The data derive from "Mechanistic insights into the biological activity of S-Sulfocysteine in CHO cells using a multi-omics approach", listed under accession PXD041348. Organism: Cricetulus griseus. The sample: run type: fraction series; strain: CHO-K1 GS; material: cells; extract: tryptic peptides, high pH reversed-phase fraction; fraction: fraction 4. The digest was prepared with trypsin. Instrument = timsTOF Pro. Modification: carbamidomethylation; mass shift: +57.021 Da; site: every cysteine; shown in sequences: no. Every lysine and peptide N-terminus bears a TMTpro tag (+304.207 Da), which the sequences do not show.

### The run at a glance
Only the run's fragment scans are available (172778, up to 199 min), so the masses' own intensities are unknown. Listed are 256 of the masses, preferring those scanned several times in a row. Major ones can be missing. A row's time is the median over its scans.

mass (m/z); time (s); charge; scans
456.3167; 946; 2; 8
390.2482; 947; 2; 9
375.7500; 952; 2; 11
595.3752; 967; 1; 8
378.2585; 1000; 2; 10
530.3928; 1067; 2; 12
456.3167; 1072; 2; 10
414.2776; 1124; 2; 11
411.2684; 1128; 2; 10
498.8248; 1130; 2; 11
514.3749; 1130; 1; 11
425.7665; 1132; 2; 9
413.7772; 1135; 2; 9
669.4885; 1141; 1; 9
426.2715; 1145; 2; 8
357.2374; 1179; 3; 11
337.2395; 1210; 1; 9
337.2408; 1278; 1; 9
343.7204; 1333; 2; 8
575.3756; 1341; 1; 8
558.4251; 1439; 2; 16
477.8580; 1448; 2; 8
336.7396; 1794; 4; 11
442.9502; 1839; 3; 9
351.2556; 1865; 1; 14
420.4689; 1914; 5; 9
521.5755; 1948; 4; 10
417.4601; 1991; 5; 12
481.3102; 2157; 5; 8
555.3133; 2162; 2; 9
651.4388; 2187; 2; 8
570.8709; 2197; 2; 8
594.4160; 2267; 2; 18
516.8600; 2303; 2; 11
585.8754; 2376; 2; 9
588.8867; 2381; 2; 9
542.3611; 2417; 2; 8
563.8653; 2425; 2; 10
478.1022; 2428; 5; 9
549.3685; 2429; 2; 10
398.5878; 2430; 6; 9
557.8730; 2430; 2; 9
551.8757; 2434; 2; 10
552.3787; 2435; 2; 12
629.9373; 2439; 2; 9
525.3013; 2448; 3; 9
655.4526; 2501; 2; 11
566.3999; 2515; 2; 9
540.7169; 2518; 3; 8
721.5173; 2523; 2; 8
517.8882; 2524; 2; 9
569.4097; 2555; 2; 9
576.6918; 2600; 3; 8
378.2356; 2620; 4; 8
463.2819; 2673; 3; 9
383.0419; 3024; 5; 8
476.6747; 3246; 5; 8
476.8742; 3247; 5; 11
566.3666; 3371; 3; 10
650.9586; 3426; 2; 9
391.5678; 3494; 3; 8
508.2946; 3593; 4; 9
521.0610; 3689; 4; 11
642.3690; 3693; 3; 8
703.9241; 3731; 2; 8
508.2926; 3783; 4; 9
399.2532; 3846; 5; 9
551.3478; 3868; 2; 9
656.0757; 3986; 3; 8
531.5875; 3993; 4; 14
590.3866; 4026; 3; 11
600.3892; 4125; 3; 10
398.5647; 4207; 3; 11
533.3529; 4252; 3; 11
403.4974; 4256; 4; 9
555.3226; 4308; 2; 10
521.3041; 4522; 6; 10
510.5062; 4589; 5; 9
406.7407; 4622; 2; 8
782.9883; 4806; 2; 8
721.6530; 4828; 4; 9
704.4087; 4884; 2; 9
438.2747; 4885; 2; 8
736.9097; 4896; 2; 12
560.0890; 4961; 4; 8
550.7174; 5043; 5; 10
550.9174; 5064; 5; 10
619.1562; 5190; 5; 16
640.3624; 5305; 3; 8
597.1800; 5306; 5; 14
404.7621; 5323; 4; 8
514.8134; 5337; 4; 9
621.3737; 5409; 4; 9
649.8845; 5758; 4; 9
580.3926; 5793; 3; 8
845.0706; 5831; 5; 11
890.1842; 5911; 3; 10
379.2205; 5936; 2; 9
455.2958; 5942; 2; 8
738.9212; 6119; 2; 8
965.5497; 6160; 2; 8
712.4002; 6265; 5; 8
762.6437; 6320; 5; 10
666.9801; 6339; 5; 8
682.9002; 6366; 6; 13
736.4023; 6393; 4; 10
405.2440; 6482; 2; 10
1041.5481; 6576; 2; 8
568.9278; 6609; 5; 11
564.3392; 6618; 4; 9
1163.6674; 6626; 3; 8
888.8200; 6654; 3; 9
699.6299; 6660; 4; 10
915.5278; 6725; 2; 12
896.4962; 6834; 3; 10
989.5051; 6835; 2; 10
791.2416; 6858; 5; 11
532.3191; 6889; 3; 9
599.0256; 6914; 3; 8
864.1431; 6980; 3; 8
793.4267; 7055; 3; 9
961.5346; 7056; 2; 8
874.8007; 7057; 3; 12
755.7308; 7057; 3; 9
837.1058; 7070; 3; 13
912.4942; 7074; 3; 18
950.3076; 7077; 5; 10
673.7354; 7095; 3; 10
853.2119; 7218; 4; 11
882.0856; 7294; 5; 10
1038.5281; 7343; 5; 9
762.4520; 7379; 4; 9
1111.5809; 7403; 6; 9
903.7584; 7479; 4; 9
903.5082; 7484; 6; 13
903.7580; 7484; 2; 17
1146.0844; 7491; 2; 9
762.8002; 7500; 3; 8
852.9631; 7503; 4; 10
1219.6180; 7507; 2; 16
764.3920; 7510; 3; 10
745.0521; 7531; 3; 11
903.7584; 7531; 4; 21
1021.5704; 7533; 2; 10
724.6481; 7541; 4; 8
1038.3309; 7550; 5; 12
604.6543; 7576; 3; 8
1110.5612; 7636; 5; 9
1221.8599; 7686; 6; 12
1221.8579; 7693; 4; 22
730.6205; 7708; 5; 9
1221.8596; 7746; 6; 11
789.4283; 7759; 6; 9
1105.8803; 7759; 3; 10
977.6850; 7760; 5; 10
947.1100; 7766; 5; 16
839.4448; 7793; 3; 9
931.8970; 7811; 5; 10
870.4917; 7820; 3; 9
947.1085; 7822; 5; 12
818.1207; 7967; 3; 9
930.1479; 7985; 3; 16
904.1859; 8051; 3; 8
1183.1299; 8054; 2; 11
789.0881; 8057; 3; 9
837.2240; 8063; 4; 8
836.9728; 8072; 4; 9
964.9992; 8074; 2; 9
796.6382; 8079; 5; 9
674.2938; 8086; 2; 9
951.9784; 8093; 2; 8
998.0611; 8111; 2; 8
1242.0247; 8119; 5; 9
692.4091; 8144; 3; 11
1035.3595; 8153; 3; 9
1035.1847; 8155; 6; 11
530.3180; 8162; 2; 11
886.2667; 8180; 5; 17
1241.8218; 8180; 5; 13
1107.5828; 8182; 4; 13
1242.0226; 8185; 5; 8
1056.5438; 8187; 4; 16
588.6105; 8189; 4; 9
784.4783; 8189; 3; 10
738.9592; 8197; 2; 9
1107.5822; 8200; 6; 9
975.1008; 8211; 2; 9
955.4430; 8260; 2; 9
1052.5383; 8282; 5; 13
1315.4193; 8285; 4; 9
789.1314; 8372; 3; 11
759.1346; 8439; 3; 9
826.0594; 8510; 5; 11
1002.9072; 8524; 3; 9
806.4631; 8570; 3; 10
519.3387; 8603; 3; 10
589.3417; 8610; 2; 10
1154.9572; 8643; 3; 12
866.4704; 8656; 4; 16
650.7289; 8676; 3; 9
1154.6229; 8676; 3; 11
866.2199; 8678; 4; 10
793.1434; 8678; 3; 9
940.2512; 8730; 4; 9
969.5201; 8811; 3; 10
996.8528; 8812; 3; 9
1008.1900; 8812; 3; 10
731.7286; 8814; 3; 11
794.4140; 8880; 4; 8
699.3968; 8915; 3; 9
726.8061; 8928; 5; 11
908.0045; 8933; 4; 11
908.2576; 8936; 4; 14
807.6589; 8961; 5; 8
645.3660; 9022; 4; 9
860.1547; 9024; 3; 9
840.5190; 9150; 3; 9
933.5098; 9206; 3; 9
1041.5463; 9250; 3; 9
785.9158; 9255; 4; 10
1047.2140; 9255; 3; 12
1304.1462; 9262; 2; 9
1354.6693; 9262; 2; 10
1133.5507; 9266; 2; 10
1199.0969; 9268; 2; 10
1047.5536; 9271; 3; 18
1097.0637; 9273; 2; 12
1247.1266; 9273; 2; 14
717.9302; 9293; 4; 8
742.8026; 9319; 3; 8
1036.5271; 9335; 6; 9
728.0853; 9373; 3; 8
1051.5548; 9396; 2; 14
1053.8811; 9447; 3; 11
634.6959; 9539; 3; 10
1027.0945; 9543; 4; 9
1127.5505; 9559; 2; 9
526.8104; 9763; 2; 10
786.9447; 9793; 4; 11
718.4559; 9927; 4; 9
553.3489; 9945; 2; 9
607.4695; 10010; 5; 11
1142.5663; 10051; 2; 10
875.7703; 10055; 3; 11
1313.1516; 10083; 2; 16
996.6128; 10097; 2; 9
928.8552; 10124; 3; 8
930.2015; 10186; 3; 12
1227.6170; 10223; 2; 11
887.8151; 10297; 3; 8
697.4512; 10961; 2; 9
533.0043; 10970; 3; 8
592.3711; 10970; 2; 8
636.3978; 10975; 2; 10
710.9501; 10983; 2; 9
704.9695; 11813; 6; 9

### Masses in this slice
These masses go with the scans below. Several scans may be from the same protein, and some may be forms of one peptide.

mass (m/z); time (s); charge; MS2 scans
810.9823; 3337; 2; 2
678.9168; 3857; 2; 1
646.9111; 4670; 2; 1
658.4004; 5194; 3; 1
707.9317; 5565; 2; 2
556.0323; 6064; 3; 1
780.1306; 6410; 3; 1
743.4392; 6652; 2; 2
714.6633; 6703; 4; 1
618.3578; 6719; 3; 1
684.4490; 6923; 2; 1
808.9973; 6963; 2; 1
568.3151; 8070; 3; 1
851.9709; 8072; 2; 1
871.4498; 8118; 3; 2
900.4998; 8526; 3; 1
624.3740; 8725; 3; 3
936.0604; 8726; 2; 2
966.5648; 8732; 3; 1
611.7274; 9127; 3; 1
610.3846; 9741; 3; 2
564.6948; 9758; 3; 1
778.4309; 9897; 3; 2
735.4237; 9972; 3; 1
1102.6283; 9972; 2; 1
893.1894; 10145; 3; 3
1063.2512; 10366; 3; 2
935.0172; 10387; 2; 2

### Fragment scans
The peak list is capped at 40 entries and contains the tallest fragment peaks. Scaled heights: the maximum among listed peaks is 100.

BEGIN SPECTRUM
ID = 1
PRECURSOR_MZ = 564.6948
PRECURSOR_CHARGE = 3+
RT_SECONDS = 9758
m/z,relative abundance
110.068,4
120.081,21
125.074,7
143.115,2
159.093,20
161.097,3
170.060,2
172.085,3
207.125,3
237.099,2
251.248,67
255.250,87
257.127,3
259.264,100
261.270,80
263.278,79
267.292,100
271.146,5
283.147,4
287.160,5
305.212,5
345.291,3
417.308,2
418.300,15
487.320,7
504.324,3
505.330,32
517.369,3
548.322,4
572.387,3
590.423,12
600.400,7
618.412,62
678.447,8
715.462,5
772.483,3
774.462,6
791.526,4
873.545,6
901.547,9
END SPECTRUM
Possible peptides:
1) LSLPWLLNK: 99%
Source protein: Plexin-A1 (Plxna1, A0A9J7GHU8)
Fragment annotation:
- 618.41: b3
- 505.33: b2
- 159.09: imm(W)
- 418.30: b1
- 590.42: a3
- 901.55: b5
- 678.45: y3
- 487.32: b2-H2O
- 600.40: b3-H2O
- 873.55: a5
- 305.21: intact tag
- 715.46: b4
- 791.53: y4

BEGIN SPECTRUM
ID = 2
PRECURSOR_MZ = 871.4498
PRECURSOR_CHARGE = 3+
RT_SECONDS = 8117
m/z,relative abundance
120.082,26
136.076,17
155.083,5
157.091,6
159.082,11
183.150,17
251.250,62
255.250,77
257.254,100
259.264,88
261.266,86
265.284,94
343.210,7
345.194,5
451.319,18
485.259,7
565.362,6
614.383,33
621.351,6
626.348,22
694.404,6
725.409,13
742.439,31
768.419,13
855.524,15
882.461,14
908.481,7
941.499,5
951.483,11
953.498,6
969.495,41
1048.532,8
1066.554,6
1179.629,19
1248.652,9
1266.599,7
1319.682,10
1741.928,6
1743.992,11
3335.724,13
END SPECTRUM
Possible peptides:
1) TASGFNSPLSAECMLQYK: 99%
Source protein: Protein phosphatase 1 regulatory subunit 21 (Ppp1r21, A0A9J7JSV8)
Fragment annotation:
- 969.50: b7
- 614.38: y2
- 742.44: y3
- 120.08: imm(F)
- 1179.63: b9
- 451.32: y1
- 136.08: imm(Y)
- 855.52: y4
- 882.46: b6
- 725.41: y3-NH3
- 768.42: b5
- 951.48: b7-H2O
- 1319.68: b11-H2O
- 1248.65: b10-H2O
- 1048.53: b8-H2O
- 621.35: b4
- 1066.55: b8
- 941.50: a7

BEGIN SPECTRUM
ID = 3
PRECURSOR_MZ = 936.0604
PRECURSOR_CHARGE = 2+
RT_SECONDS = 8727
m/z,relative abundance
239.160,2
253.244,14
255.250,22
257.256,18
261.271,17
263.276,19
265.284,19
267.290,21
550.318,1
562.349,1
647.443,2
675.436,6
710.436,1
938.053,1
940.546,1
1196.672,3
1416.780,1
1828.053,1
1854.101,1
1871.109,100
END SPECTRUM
Possible peptides:
1) SLGIPFLETSAK: 90%
Source protein: small monomeric GTPase (Rab1a, A0A3L7IMK5)
Fragment annotation:
- 1871.11: p
- 675.44: b4
- 1196.67: y8
- 647.44: a4
- 562.35: b3
- 710.44: y4
- 550.32: y7²⁺

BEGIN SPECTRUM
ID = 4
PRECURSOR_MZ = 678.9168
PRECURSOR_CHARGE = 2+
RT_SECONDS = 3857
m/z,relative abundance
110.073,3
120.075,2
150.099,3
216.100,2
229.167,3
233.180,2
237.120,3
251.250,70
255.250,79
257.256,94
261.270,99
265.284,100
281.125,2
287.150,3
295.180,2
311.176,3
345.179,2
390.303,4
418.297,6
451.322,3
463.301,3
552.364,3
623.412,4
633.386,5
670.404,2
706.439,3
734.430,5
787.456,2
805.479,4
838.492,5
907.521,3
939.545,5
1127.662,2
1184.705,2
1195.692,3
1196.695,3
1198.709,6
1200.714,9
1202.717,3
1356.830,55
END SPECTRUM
Possible peptides:
1) LTNTATK: 90%
Source protein: Prolyl 4-hydroxylase subunit alpha-1 (P4ha1, A0A8C2QE13)
Fragment annotation:
- 1356.83: p
- 418.30: b1
- 939.55: y6
- 734.43: b4
- 633.39: b3
- 838.49: y5
- 805.48: b5
- 623.41: y3
- 390.30: a1
- 552.36: y2
- 706.44: y4-H2O
- 451.32: y1
- 670.40: p-NH3²⁺
- 787.46: b5-H2O

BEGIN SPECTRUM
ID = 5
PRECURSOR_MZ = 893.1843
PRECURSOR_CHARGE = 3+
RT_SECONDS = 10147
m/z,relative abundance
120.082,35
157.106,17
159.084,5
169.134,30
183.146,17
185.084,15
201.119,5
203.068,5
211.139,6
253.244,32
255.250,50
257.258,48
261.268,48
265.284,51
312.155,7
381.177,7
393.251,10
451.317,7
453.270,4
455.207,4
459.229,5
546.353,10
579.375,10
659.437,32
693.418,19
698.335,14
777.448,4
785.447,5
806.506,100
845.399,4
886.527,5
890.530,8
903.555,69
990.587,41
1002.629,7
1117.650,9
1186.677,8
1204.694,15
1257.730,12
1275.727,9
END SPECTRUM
Possible peptides:
1) IQIFPVDSAIDAISPLNQK: 99%
Source protein: Protein phosphatase 1 regulatory subunit 21 (Ppp1r21, A0A9J7JSV8)
Fragment annotation:
- 806.51: b4
- 903.56: b5
- 990.59: y6
- 120.08: imm(F)
- 659.44: b3
- 693.42: y3
- 1204.69: b8
- 579.38: y2
- 546.35: b2
- 1117.65: b7
- 1275.73: b9
- 1186.68: b8-H2O
- 451.32: y1
- 1002.63: b6
- 312.16: internal-PVD
- 886.53: b5-NH3

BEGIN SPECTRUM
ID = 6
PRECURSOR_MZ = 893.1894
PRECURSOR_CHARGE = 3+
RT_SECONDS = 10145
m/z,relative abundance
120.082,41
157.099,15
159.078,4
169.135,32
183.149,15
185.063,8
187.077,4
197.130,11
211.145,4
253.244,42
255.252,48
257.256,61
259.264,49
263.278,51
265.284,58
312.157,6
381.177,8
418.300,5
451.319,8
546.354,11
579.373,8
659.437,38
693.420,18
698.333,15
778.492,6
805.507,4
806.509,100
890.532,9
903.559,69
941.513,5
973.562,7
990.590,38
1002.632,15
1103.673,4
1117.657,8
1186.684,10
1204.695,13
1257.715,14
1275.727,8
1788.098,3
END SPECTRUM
The same precursor as scan 5 and at about the same time. Shared peaks include that scan's b6, b7, b8, b9, y1, y2, y3 and y6.
Possible peptides:
1) IQIFPVDSAIDAISPLNQK: 99%
Source protein: Protein phosphatase 1 regulatory subunit 21 (Ppp1r21, A0A9J7JSV8)
Fragment annotation:
- 806.51: b4
- 903.56: b5
- 120.08: imm(F)
- 990.59: y6
- 659.44: b3
- 169.14: internal-PV-CO
- 693.42: y3
- 1002.63: b6
- 183.15: internal-PL-CO
- 1257.72: b9-H2O
- 1204.70: b8
- 197.13: internal-PV
- 546.35: b2
- 1186.68: b8-H2O
- 1275.73: b9
- 579.37: y2
- 1117.66: b7
- 451.32: y1
- 973.56: y6-NH3
- 312.16: internal-PVD
- 418.30: b1
- 159.08: internal-SA
- 1103.67: y7
- 211.15: internal-PL

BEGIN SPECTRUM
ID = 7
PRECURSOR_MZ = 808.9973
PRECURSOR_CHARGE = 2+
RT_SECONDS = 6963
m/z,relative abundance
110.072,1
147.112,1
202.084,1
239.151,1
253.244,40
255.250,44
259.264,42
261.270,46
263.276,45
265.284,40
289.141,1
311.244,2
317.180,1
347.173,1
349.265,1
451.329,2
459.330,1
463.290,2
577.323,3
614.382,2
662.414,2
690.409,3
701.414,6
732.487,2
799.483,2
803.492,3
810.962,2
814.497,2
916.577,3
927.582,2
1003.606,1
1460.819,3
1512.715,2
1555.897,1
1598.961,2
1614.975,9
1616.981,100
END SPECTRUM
Possible peptides:
1) ASNLLLSYK: 90%
Source protein: Serine/threonine-protein kinase VRK1 (Vrk1, A0A8C2M2U9)
Fragment annotation:
- 1616.98: p
- 701.41: y3
- 916.58: b6
- 690.41: b4
- 803.49: b5
- 577.32: b3
- 814.50: y4
- 614.38: y2
- 927.58: y5
- 662.41: a4
- 1003.61: b7

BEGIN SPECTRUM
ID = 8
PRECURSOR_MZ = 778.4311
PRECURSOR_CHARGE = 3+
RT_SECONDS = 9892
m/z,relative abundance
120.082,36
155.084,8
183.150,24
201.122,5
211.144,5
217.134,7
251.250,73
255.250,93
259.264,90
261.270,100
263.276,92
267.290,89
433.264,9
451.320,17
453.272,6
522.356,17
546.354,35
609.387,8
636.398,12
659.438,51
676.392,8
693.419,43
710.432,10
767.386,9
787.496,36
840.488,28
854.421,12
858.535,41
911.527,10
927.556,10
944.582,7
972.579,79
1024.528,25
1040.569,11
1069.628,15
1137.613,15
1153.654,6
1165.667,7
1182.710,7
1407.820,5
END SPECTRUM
Relative to scan 3, the neutral mass is about 462.17 Da heavier. Recurring here: scan 3's y4. Moved by the same mass: scan 3's b3 to 1024.53 (b7 here), b4 to 1137.61 (b8 here).
Possible peptides:
1) EFADSLGIPFLETSAK: 99%
Source protein: small monomeric GTPase (Rab1a, A0A3L7IMK5)
Fragment annotation:
- 693.42: y4-NH3
- 120.08: imm(F)
- 1024.53: b7
- 522.36: y2
- 451.32: y1
- 1137.61: b8
- 854.42: b5
- 710.43: y4
- 767.39: b4
- 609.39: y3

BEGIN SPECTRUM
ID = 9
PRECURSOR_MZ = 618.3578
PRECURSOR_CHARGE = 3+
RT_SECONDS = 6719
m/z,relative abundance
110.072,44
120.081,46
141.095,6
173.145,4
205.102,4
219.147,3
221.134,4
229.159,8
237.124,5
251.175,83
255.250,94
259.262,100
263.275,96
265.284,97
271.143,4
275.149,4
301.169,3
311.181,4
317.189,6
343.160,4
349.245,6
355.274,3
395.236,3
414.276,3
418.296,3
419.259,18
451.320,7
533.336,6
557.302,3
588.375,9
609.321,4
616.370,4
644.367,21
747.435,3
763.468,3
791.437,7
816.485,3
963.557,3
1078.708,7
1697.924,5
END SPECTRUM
Possible peptides:
1) NPQFVFDIHK: 99%
Source protein: Plexin-A1 (Plxna1, A0A9J7GHU8)
Fragment annotation:
- 120.08: imm(F)
- 110.07: imm(H)
- 644.37: b3
- 419.26: b1
- 588.38: y2
- 451.32: y1
- 791.44: b4
- 616.37: a3
- 963.56: y5
- 816.49: y4

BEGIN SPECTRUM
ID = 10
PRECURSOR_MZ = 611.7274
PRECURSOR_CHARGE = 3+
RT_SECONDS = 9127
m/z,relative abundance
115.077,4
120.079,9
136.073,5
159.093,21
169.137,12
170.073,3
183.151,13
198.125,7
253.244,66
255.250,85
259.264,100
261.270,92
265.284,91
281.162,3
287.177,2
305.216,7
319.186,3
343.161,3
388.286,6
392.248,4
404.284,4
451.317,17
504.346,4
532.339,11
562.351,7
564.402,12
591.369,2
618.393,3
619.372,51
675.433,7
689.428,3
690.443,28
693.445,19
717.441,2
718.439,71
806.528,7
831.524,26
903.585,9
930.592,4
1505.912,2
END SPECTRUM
Possible peptides:
1) SIGGVLVPLELK: 99%
Source protein: CB1 cannabinoid receptor-interacting protein 1 (Cnrip1, G3HEF9)
Fragment annotation:
- 718.44: b5
- 619.37: b4
- 690.44: a5
- 831.52: b6
- 693.45: y3
- 451.32: y1
- 564.40: y2
- 903.59: y5
- 675.43: y3-H2O
- 562.35: b3
- 806.53: y4
- 305.22: intact tag
- 392.25: b1
- 930.59: b7

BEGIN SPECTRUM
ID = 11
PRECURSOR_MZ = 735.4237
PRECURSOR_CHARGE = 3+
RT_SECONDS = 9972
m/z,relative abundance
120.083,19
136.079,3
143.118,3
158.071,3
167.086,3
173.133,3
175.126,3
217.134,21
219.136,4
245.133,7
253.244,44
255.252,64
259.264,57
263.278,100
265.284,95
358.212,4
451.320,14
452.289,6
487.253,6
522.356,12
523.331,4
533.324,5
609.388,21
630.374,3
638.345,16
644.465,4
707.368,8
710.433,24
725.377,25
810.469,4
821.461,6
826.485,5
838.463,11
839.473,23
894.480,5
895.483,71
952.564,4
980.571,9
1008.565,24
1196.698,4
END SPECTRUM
Against scan 8, this peptide measures about 129.02 Da lighter. The peaks in common include scan 8's y1, y2, y3 and y4.
Possible peptides:
1) FADSLGIPFLETSAK: 99%
Source protein: small monomeric GTPase (Rab1a, A0A3L7IMK5)
Fragment annotation:
- 895.48: b6
- 725.38: b4
- 1008.57: b7
- 710.43: y4
- 839.47: y5
- 609.39: y3
- 120.08: imm(F)
- 638.35: b3
- 451.32: y1
- 522.36: y2
- 838.46: b5
- 980.57: a7
- 707.37: b4-H2O
- 487.25: internal-PFLE
- 821.46: y5-H2O
- 952.56: y6
- 810.47: a5
- 358.21: internal-IPF

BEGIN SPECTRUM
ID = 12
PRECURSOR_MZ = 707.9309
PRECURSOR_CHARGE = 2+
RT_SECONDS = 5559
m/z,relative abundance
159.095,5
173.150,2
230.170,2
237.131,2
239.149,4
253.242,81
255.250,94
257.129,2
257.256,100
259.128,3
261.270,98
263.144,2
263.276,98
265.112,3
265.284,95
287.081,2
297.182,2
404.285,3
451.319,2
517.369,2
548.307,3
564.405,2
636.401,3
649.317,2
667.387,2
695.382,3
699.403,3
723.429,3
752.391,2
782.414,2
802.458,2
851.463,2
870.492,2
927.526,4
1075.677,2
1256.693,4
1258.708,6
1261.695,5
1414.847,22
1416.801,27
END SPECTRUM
Possible peptides:
1) SCISVLK: 45%
2) SCISVIK: 45%
The sequence fits with Ile and with Leu.
Source protein: E3 ubiquitin-protein ligase TRIM47 (Trim47, A0A8C2N5G8)
Fragment annotation (top candidate):
- 451.32: y1
- 851.46: b5
- 752.39: b4
- 564.41: y2

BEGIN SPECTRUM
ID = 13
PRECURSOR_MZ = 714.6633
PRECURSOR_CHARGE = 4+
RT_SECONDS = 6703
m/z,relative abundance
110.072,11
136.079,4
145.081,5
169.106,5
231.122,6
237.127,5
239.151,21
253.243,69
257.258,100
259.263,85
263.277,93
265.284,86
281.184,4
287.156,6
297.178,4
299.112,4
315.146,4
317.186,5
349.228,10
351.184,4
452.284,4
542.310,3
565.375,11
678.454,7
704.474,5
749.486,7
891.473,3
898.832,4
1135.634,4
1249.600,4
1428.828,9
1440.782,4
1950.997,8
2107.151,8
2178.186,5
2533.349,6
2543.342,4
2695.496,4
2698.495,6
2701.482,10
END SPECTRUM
Possible peptides:
1) FILAPAKQEDEWDKPR: 90%
Source protein: Prolyl 4-hydroxylase subunit alpha-1 (P4ha1, A0A8C2QE13)
Fragment annotation:
- 565.38: b2
- 2107.15: y12
- 749.49: b4
- 678.45: b3
- 704.47: y3
- 2178.19: y13
- 452.28: b1

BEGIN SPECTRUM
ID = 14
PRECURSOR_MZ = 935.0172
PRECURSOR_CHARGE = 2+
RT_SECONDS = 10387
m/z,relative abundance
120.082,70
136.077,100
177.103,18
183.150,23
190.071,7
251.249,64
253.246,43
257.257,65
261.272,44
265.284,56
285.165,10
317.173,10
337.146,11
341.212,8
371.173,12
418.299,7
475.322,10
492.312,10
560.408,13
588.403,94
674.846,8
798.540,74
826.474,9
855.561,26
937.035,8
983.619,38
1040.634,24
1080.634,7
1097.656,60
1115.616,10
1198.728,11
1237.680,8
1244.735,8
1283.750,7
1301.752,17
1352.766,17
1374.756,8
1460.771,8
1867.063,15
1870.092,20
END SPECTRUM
Possible peptides:
1) LGLPIGQGGFGCIYL: 99%
Source protein: Serine/threonine-protein kinase VRK1 (Vrk1, A0A8C2M2U9)
Fragment annotation:
- 136.08: imm(Y)
- 588.40: b3
- 798.54: b5
- 120.08: imm(F)
- 1097.66: b9
- 983.62: b7
- 855.56: b6
- 1040.63: b8
- 1301.75: b11
- 560.41: a3
- 475.32: b2
- 1244.74: b10
- 418.30: b1
- 1080.63: b9-NH3
- 1283.75: b11-H2O

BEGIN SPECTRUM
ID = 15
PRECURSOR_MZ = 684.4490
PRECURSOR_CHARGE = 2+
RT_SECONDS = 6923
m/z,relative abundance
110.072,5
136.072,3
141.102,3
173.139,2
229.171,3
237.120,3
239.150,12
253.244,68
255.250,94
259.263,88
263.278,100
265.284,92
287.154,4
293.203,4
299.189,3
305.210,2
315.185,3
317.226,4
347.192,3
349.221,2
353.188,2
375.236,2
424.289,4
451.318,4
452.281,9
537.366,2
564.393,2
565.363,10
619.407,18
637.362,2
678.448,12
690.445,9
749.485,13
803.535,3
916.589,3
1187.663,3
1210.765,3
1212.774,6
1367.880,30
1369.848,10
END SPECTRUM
Compared with scan 13, the neutral mass is about 1487.74 Da lighter. The peaks in common include that scan's b1, b2, b3 and b4. Shifted by that mass: that scan's y12 to 619.41 (y3 here), y13 to 690.45 (y4 here).
Possible peptides:
1) FILAPAK: 90%
Source protein: Prolyl 4-hydroxylase subunit alpha-1 (P4ha1, A0A8C2QE13)
Fragment annotation:
- 1367.88: p
- 619.41: y3
- 749.49: b4
- 678.45: b3
- 565.36: b2
- 452.28: b1
- 690.45: y4
- 424.29: a1
- 451.32: y1
- 803.54: y5
- 537.37: a2

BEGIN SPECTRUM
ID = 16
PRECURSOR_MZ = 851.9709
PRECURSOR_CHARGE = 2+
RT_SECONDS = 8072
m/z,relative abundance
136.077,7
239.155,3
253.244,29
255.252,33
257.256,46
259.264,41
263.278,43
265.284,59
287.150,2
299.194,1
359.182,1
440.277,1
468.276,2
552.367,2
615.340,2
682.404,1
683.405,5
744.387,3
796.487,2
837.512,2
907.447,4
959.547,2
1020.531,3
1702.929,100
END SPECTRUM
Possible peptides:
1) YFEYIMTK: 90%
Source protein: Prolyl 4-hydroxylase subunit alpha-1 (P4ha1, A0A8C2QE13)
Fragment annotation:
- 1702.93: p
- 136.08: imm(Y)
- 683.41: y3
- 907.45: b4
- 744.39: b3
- 1020.53: b5
- 468.28: b1
- 959.55: y5
- 615.34: b2
- 552.37: y2
- 796.49: y4
- 440.28: a1

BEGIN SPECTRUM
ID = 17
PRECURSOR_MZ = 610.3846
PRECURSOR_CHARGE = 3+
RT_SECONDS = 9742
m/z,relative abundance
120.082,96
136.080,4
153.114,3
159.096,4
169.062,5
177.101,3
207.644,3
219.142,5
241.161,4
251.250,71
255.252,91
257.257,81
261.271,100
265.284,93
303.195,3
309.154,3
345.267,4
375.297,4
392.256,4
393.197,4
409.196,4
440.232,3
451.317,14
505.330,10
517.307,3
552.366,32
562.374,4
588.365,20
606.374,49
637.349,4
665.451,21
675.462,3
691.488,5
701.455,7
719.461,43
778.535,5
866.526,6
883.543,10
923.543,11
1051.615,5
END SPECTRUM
Possible peptides:
1) SLTLFGQLLTK: 99%
Source protein: Plexin-A1 (Plxna1, A0A9J7GHU8)
Fragment annotation:
- 120.08: imm(F)
- 606.37: b3
- 719.46: b4
- 552.37: y2
- 665.45: y3
- 588.37: b3-H2O
- 451.32: y1
- 923.54: b6
- 505.33: b2
- 701.46: b4-H2O
- 866.53: b5
- 1051.62: b7
- 778.54: y4

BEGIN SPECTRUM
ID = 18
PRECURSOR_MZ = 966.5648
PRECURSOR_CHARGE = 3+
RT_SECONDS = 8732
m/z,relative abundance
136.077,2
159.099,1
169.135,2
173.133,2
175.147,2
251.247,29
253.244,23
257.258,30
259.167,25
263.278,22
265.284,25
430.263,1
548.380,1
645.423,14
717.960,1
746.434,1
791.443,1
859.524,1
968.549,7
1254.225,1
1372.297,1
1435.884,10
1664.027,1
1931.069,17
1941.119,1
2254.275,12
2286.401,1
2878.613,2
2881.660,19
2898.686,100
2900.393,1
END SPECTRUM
Possible peptides: unknown
Seems to contain ions of: SPVASIVYDLNPNFKPPK, charge 3, m/z 966.90; its peaks: y3 645.42, b5 746.43, b6 859.52, y7 1435.88, y11 1941.12, b15 2254.28

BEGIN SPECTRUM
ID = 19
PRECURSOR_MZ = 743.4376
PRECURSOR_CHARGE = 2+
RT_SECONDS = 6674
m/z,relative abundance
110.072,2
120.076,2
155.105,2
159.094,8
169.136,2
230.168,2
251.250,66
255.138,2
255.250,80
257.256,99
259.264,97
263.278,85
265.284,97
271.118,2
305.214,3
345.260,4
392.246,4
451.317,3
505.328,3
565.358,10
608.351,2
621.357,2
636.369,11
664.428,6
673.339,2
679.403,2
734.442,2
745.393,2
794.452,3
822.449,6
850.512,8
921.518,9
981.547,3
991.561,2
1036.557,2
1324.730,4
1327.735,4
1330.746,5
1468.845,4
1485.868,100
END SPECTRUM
Possible peptides:
1) SLMWVNK: 90%
Source protein: CB1 cannabinoid receptor-interacting protein 1 (Cnrip1, G3HEF9)
Fragment annotation:
- 1485.87: p
- 636.37: b3
- 565.36: y2
- 921.52: b5
- 159.09: imm(W)
- 850.51: y4
- 822.45: b4
- 664.43: y3
- 392.25: b1
- 794.45: a4
- 981.55: y5
- 505.33: b2
- 305.21: intact tag
- 451.32: y1
- 734.44: p-H2O²⁺

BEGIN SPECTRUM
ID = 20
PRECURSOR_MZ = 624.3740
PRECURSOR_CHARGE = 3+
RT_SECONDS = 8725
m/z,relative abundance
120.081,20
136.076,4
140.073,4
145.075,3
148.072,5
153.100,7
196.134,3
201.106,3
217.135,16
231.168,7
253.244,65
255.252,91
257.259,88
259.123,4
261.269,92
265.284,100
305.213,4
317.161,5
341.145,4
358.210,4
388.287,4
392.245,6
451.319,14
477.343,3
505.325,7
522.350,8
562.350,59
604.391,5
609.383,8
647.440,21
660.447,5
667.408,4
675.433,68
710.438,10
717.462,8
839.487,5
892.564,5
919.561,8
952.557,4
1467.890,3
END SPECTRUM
The same neutral mass as scan 3, in a different charge state and at about the same time. The peaks in common include that scan's b3, b4 and y4.
Possible peptides:
1) SLGIPFLETSAK: 99%
Source protein: small monomeric GTPase (Rab1a, A0A3L7IMK5)
Fragment annotation:
- 675.43: b4
- 562.35: b3
- 647.44: a4
- 120.08: imm(F)
- 451.32: y1
- 710.44: y4
- 919.56: b6
- 522.35: y2
- 609.38: y3
- 505.33: b2
- 392.25: b1
- 839.49: y5
- 952.56: y6
- 305.21: intact tag
- 358.21: internal-IPF
- 477.34: a2

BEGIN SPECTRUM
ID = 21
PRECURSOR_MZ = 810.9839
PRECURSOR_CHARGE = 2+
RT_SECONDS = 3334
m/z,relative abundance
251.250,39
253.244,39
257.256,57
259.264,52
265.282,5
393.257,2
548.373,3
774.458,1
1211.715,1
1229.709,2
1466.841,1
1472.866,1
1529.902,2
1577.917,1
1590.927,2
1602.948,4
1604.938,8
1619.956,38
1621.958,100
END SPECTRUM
Possible peptides: no reliable match

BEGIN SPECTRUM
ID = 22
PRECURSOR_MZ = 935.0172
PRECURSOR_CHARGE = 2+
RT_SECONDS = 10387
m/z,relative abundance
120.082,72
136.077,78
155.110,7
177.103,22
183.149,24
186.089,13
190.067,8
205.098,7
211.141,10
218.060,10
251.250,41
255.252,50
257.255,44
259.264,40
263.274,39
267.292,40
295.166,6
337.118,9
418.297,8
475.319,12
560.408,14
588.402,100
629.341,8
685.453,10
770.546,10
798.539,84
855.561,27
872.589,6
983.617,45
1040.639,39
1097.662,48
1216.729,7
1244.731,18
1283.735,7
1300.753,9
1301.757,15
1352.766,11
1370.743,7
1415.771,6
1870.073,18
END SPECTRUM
Same precursor as scan 14 and at about the same time. The peaks in common include that scan's b3, b5, b6, b7, b8, b9, b10 and b11.
Possible peptides:
1) LGLPIGQGGFGCIYL: 99%
Source protein: Serine/threonine-protein kinase VRK1 (Vrk1, A0A8C2M2U9)
Fragment annotation:
- 588.40: b3
- 798.54: b5
- 136.08: imm(Y)
- 120.08: imm(F)
- 1097.66: b9
- 983.62: b7
- 1040.64: b8
- 855.56: b6
- 177.10: internal-GF-CO
- 1244.73: b10
- 1301.76: b11
- 560.41: a3
- 186.09: internal-GQ
- 475.32: b2
- 770.55: a5
- 685.45: b4
- 218.06: internal-GC
- 418.30: b1
- 205.10: internal-GF
- 1283.74: b11-H2O
- 1216.73: a10
- 295.17: y2

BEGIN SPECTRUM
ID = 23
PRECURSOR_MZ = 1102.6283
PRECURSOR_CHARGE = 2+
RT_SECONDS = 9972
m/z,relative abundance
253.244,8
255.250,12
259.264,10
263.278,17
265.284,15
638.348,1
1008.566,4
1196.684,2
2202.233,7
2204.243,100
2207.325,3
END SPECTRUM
Possible peptides:
1) FADSLGIPFLETSAK: 60%
Source protein: small monomeric GTPase (Rab1a, A0A3L7IMK5), if the peptide is right
Fragment annotation:
- 2204.24: p
- 1008.57: b7
- 1196.68: y8
- 638.35: b3

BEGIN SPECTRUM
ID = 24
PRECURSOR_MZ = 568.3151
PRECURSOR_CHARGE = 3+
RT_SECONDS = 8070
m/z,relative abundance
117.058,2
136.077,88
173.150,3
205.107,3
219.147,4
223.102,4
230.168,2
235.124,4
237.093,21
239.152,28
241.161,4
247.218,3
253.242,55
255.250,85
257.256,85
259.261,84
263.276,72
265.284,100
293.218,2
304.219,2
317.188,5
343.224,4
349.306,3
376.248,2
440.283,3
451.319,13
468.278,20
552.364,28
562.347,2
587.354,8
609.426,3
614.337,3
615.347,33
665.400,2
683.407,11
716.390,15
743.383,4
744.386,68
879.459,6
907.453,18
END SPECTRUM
Same neutral mass as scan 16, in a different charge state and at about the same time. The peaks in common include scan 16's b1, b2, b3, b4, y2 and y3.
Possible peptides:
1) YFEYIMTK: 99%
Source protein: Prolyl 4-hydroxylase subunit alpha-1 (P4ha1, A0A8C2QE13)
Fragment annotation:
- 136.08: imm(Y)
- 744.39: b3
- 615.35: b2
- 552.36: y2
- 468.28: b1
- 907.45: b4
- 716.39: a3
- 451.32: y1
- 683.41: y3
- 587.35: a2
- 879.46: a4
- 440.28: a1
- 665.40: y3-H2O

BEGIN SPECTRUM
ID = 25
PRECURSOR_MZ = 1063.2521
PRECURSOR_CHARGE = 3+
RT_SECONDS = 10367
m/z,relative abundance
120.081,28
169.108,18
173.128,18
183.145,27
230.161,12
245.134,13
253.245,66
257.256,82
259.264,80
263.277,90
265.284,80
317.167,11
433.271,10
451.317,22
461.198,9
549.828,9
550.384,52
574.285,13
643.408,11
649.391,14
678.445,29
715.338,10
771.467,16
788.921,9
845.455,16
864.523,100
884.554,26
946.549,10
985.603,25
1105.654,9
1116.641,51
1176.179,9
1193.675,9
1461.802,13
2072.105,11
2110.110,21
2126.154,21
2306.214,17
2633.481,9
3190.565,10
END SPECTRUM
Possible peptides:
1) QPIQITMPFTDIGTFETVWQVK: 99%
Source protein: CB1 cannabinoid receptor-interacting protein 1 (Cnrip1, G3HEF9)
Fragment annotation:
- 864.52: y4
- 550.38: y2
- 1116.64: b7
- 678.45: y3
- 120.08: imm(F)
- 884.55: b5
- 985.60: b6
- 451.32: y1
- 2306.21: b18-H2O
- 771.47: b4
- 574.29: internal-PFTDI
- 1461.80: b10
- 2072.11: y15
- 643.41: b3
- 433.27: b1
- 461.20: internal-PFTD
- 1193.68: y7

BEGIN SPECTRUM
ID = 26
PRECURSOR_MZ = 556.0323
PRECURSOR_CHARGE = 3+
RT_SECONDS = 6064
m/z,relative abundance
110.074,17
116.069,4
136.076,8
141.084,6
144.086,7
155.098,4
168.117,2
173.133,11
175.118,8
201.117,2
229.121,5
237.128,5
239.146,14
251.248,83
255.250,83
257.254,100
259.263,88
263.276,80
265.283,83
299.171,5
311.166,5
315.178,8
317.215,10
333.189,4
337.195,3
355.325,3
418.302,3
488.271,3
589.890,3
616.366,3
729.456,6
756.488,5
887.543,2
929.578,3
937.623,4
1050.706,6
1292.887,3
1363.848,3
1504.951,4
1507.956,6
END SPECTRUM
Possible peptides:
1) KTVLQLSLR: 80%
Source protein: Serine/threonine-protein kinase VRK1 (Vrk1, A0A8C2M2U9), if the peptide is right
Fragment annotation:
- 175.12: y1
- 1050.71: b4
- 729.46: y6
- 937.62: b3
- 589.89: b5²⁺
- 616.37: y5
- 929.58: y8

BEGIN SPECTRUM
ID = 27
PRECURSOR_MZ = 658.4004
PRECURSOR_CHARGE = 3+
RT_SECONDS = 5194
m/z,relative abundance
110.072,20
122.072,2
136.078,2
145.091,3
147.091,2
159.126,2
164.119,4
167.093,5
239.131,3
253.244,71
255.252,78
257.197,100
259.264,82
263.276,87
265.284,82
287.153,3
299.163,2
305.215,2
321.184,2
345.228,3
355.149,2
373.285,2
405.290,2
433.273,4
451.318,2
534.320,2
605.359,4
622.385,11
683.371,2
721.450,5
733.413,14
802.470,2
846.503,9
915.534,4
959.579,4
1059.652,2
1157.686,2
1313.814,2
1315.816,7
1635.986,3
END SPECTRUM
Possible peptides:
1) QTAQLIVGHVGNK: 90%
Source protein: Constitutive coactivator of PPAR-gamma-like protein 2 isoform X2 (Fam120c, A0A8C2QIH9)
Fragment annotation:
- 110.07: imm(H)
- 733.41: b4
- 622.39: y3
- 846.50: b5
- 721.45: y4
- 433.27: b1
- 605.36: b3
- 915.53: y6
- 959.58: b6
- 451.32: y1
- 305.22: intact tag
- 534.32: b2

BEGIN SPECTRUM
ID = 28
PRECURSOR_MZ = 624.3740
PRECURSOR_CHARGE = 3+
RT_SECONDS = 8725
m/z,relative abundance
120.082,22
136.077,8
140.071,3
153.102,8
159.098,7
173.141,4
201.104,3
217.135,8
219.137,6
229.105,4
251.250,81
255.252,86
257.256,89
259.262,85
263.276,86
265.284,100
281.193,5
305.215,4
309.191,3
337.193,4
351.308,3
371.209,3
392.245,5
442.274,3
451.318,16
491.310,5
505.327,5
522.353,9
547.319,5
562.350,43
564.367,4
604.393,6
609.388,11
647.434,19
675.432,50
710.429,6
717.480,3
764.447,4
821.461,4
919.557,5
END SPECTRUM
Same precursor as scan 20 and at about the same time. Shared peaks include scan 20's b2, b3, b4, b6, y1, y2, y3 and y4.
Possible peptides:
1) SLGIPFLETSAK: 99%
Source protein: small monomeric GTPase (Rab1a, A0A3L7IMK5)
Fragment annotation:
- 675.43: b4
- 562.35: b3
- 120.08: imm(F)
- 647.43: a4
- 451.32: y1
- 609.39: y3
- 522.35: y2
- 710.43: y4
- 505.33: b2
- 392.25: b1
- 919.56: b6
- 821.46: y5-H2O
- 305.22: intact tag

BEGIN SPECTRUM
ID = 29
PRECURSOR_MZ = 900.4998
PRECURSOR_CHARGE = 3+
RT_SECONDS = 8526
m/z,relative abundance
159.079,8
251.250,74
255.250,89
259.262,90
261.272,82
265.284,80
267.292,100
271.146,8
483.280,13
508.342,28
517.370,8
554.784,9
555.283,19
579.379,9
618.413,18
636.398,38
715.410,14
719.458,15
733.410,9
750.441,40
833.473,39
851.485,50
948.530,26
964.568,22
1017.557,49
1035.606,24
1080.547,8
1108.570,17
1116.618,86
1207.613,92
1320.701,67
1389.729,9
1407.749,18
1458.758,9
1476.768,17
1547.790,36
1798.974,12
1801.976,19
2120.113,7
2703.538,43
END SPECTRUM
Possible peptides:
1) LVTTNDCVLSSAVALTNGAGK: 99%
Source protein: Protein phosphatase 1 regulatory subunit 21 (Ppp1r21, A0A9J7JSV8)
Fragment annotation:
- 1207.61: b8
- 1320.70: b9
- 851.49: y6
- 750.44: y5
- 833.47: y6-H2O
- 636.40: y4
- 1547.79: b12-H2O
- 508.34: y2
- 948.53: b6
- 1035.61: y8
- 964.57: y7
- 1407.75: b10
- 618.41: b3
- 1108.57: b7
- 1476.77: b11-H2O
- 719.46: b4
- 733.41: y5-NH3
- 1389.73: b10-H2O
- 579.38: y3
- 517.37: b2

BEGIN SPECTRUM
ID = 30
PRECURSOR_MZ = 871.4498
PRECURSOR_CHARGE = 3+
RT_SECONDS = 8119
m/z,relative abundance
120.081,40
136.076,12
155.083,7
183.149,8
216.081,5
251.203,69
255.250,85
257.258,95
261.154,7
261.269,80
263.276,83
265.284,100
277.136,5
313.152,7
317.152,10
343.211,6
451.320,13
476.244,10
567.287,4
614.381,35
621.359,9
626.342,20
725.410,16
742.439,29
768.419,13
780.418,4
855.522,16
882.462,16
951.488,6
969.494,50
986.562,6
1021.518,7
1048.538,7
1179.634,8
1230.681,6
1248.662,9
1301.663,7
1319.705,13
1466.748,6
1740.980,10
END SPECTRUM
The same precursor as scan 2 and at about the same time. Recurring here: that scan's b5, b6, b7, b9, y1, y2, y3 and y4.
Possible peptides:
1) TASGFNSPLSAECMLQYK: 99%
Source protein: Protein phosphatase 1 regulatory subunit 21 (Ppp1r21, A0A9J7JSV8)
Fragment annotation:
- 969.49: b7
- 120.08: imm(F)
- 614.38: y2
- 742.44: y3
- 855.52: y4
- 882.46: b6
- 725.41: y3-NH3
- 1319.71: b11-H2O
- 451.32: y1
- 768.42: b5
- 136.08: imm(Y)
- 1248.66: b10-H2O
- 621.36: b4
- 1179.63: b9
- 1048.54: b8-H2O
- 951.49: b7-H2O
- 986.56: y5
- 1466.75: b12

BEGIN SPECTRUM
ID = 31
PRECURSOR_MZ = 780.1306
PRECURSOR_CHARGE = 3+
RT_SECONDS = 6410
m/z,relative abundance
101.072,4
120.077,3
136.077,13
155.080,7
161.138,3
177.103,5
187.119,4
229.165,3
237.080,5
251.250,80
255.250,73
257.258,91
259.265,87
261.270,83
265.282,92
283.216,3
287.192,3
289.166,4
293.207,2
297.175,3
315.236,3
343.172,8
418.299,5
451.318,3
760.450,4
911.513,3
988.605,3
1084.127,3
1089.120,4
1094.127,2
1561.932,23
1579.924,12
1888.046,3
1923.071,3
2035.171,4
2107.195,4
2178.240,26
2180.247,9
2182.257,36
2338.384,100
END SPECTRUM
Possible peptides:
1) LVQDAYLSRPGQALAK: 90%
Source protein: Plexin-A1 (Plxna1, A0A9J7GHU8)
Fragment annotation:
- 136.08: imm(Y)
- 418.30: b1
- 101.07: imm(Q)
- 760.45: b4
- 451.32: y1
- 1888.05: b15
- 988.61: y7
- 911.51: y14²⁺

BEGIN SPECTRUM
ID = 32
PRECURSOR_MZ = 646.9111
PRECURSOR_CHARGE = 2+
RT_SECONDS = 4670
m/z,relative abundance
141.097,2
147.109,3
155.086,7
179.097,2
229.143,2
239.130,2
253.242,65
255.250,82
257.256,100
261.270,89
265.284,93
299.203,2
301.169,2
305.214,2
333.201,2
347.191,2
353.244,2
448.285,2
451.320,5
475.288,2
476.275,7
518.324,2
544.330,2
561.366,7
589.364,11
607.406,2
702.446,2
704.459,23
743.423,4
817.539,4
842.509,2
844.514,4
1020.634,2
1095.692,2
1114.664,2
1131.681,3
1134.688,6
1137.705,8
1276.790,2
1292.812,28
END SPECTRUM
Possible peptides:
1) GNLPGVK: 90%
Source protein: Prolyl 4-hydroxylase subunit alpha-1 (P4ha1, A0A8C2QE13)
Fragment annotation:
- 1292.81: p
- 704.46: y4
- 589.36: b3
- 561.37: a3
- 476.28: b2
- 451.32: y1
- 743.42: b5
- 817.54: y5
- 448.29: a2
- 842.51: b6
- 607.41: y3
- 305.21: intact tag

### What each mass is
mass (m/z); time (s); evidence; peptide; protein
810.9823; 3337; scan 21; unknown; -
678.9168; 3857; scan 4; LTNTATK; P4ha1
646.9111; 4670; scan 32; GNLPGVK; P4ha1
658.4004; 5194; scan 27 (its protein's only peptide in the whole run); QTAQLIVGHVGNK; Fam120c (rests on one peptide)
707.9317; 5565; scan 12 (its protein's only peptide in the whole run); SCISVLK (I or L uncertain); Trim47 (rests on one peptide)
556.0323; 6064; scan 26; KTVLQLSLR (uncertain); Vrk1, if the peptide is right
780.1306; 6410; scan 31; LVQDAYLSRPGQALAK; Plxna1
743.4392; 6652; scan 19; SLMWVNK; Cnrip1
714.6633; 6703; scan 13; FILAPAKQEDEWDKPR; P4ha1
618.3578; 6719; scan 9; NPQFVFDIHK; Plxna1
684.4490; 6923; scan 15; FILAPAK; P4ha1
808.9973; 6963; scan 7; ASNLLLSYK; Vrk1
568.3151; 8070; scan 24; YFEYIMTK; P4ha1
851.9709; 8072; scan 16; YFEYIMTK; P4ha1
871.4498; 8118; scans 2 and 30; TASGFNSPLSAECMLQYK; Ppp1r21
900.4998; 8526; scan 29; LVTTNDCVLSSAVALTNGAGK; Ppp1r21
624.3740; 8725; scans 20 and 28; SLGIPFLETSAK; Rab1a
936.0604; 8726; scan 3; SLGIPFLETSAK; Rab1a
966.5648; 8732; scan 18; unknown; -
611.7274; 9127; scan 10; SIGGVLVPLELK; Cnrip1
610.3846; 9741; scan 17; SLTLFGQLLTK; Plxna1
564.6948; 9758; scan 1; LSLPWLLNK; Plxna1
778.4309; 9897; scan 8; EFADSLGIPFLETSAK; Rab1a
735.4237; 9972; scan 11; FADSLGIPFLETSAK; Rab1a
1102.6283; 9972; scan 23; FADSLGIPFLETSAK (uncertain); Rab1a, if the peptide is right
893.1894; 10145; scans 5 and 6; IQIFPVDSAIDAISPLNQK; Ppp1r21
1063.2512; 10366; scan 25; QPIQITMPFTDIGTFETVWQVK; Cnrip1
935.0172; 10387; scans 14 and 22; LGLPIGQGGFGCIYL; Vrk1

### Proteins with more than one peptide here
- Scans 1, 9, 17 and 31: 4 peptides of Plexin-A1 (Plxna1, A0A9J7GHU8). These scans cover residues 327-342, 399-407, 1370-1380 and 1772-1781 of its 1912 residues.
- Scans 2, 5, 6, 29 and 30: 3 peptides of Protein phosphatase 1 regulatory subunit 21 (Ppp1r21, A0A9J7JSV8). These scans cover residues 281-299, 462-482 and 504-521 of its 780 residues.
- Scans 3, 8, 11, 20 and 28: 3 peptides of small monomeric GTPase (Rab1a, A0A3L7IMK5). These scans cover residues 141-156 of its 205 residues. Scan 23 may belong here too.
- Scans 4, 13, 15, 16, 24 and 32: 5 peptides of Prolyl 4-hydroxylase subunit alpha-1 (P4ha1, A0A8C2QE13). These scans cover residues 66-72, 151-157, 247-254 and 321-336 of its 534 residues.
- Scans 7, 14 and 22: 2 peptides of Serine/threonine-protein kinase VRK1 (Vrk1, A0A8C2M2U9). These scans cover residues 39-53 and 180-188 of its 443 residues. Scan 26 may belong here too.
- Scans 10, 19 and 25: 3 peptides of CB1 cannabinoid receptor-interacting protein 1 (Cnrip1, G3HEF9). These scans cover residues 63-74, 103-124 and 154-160 of its 164 residues.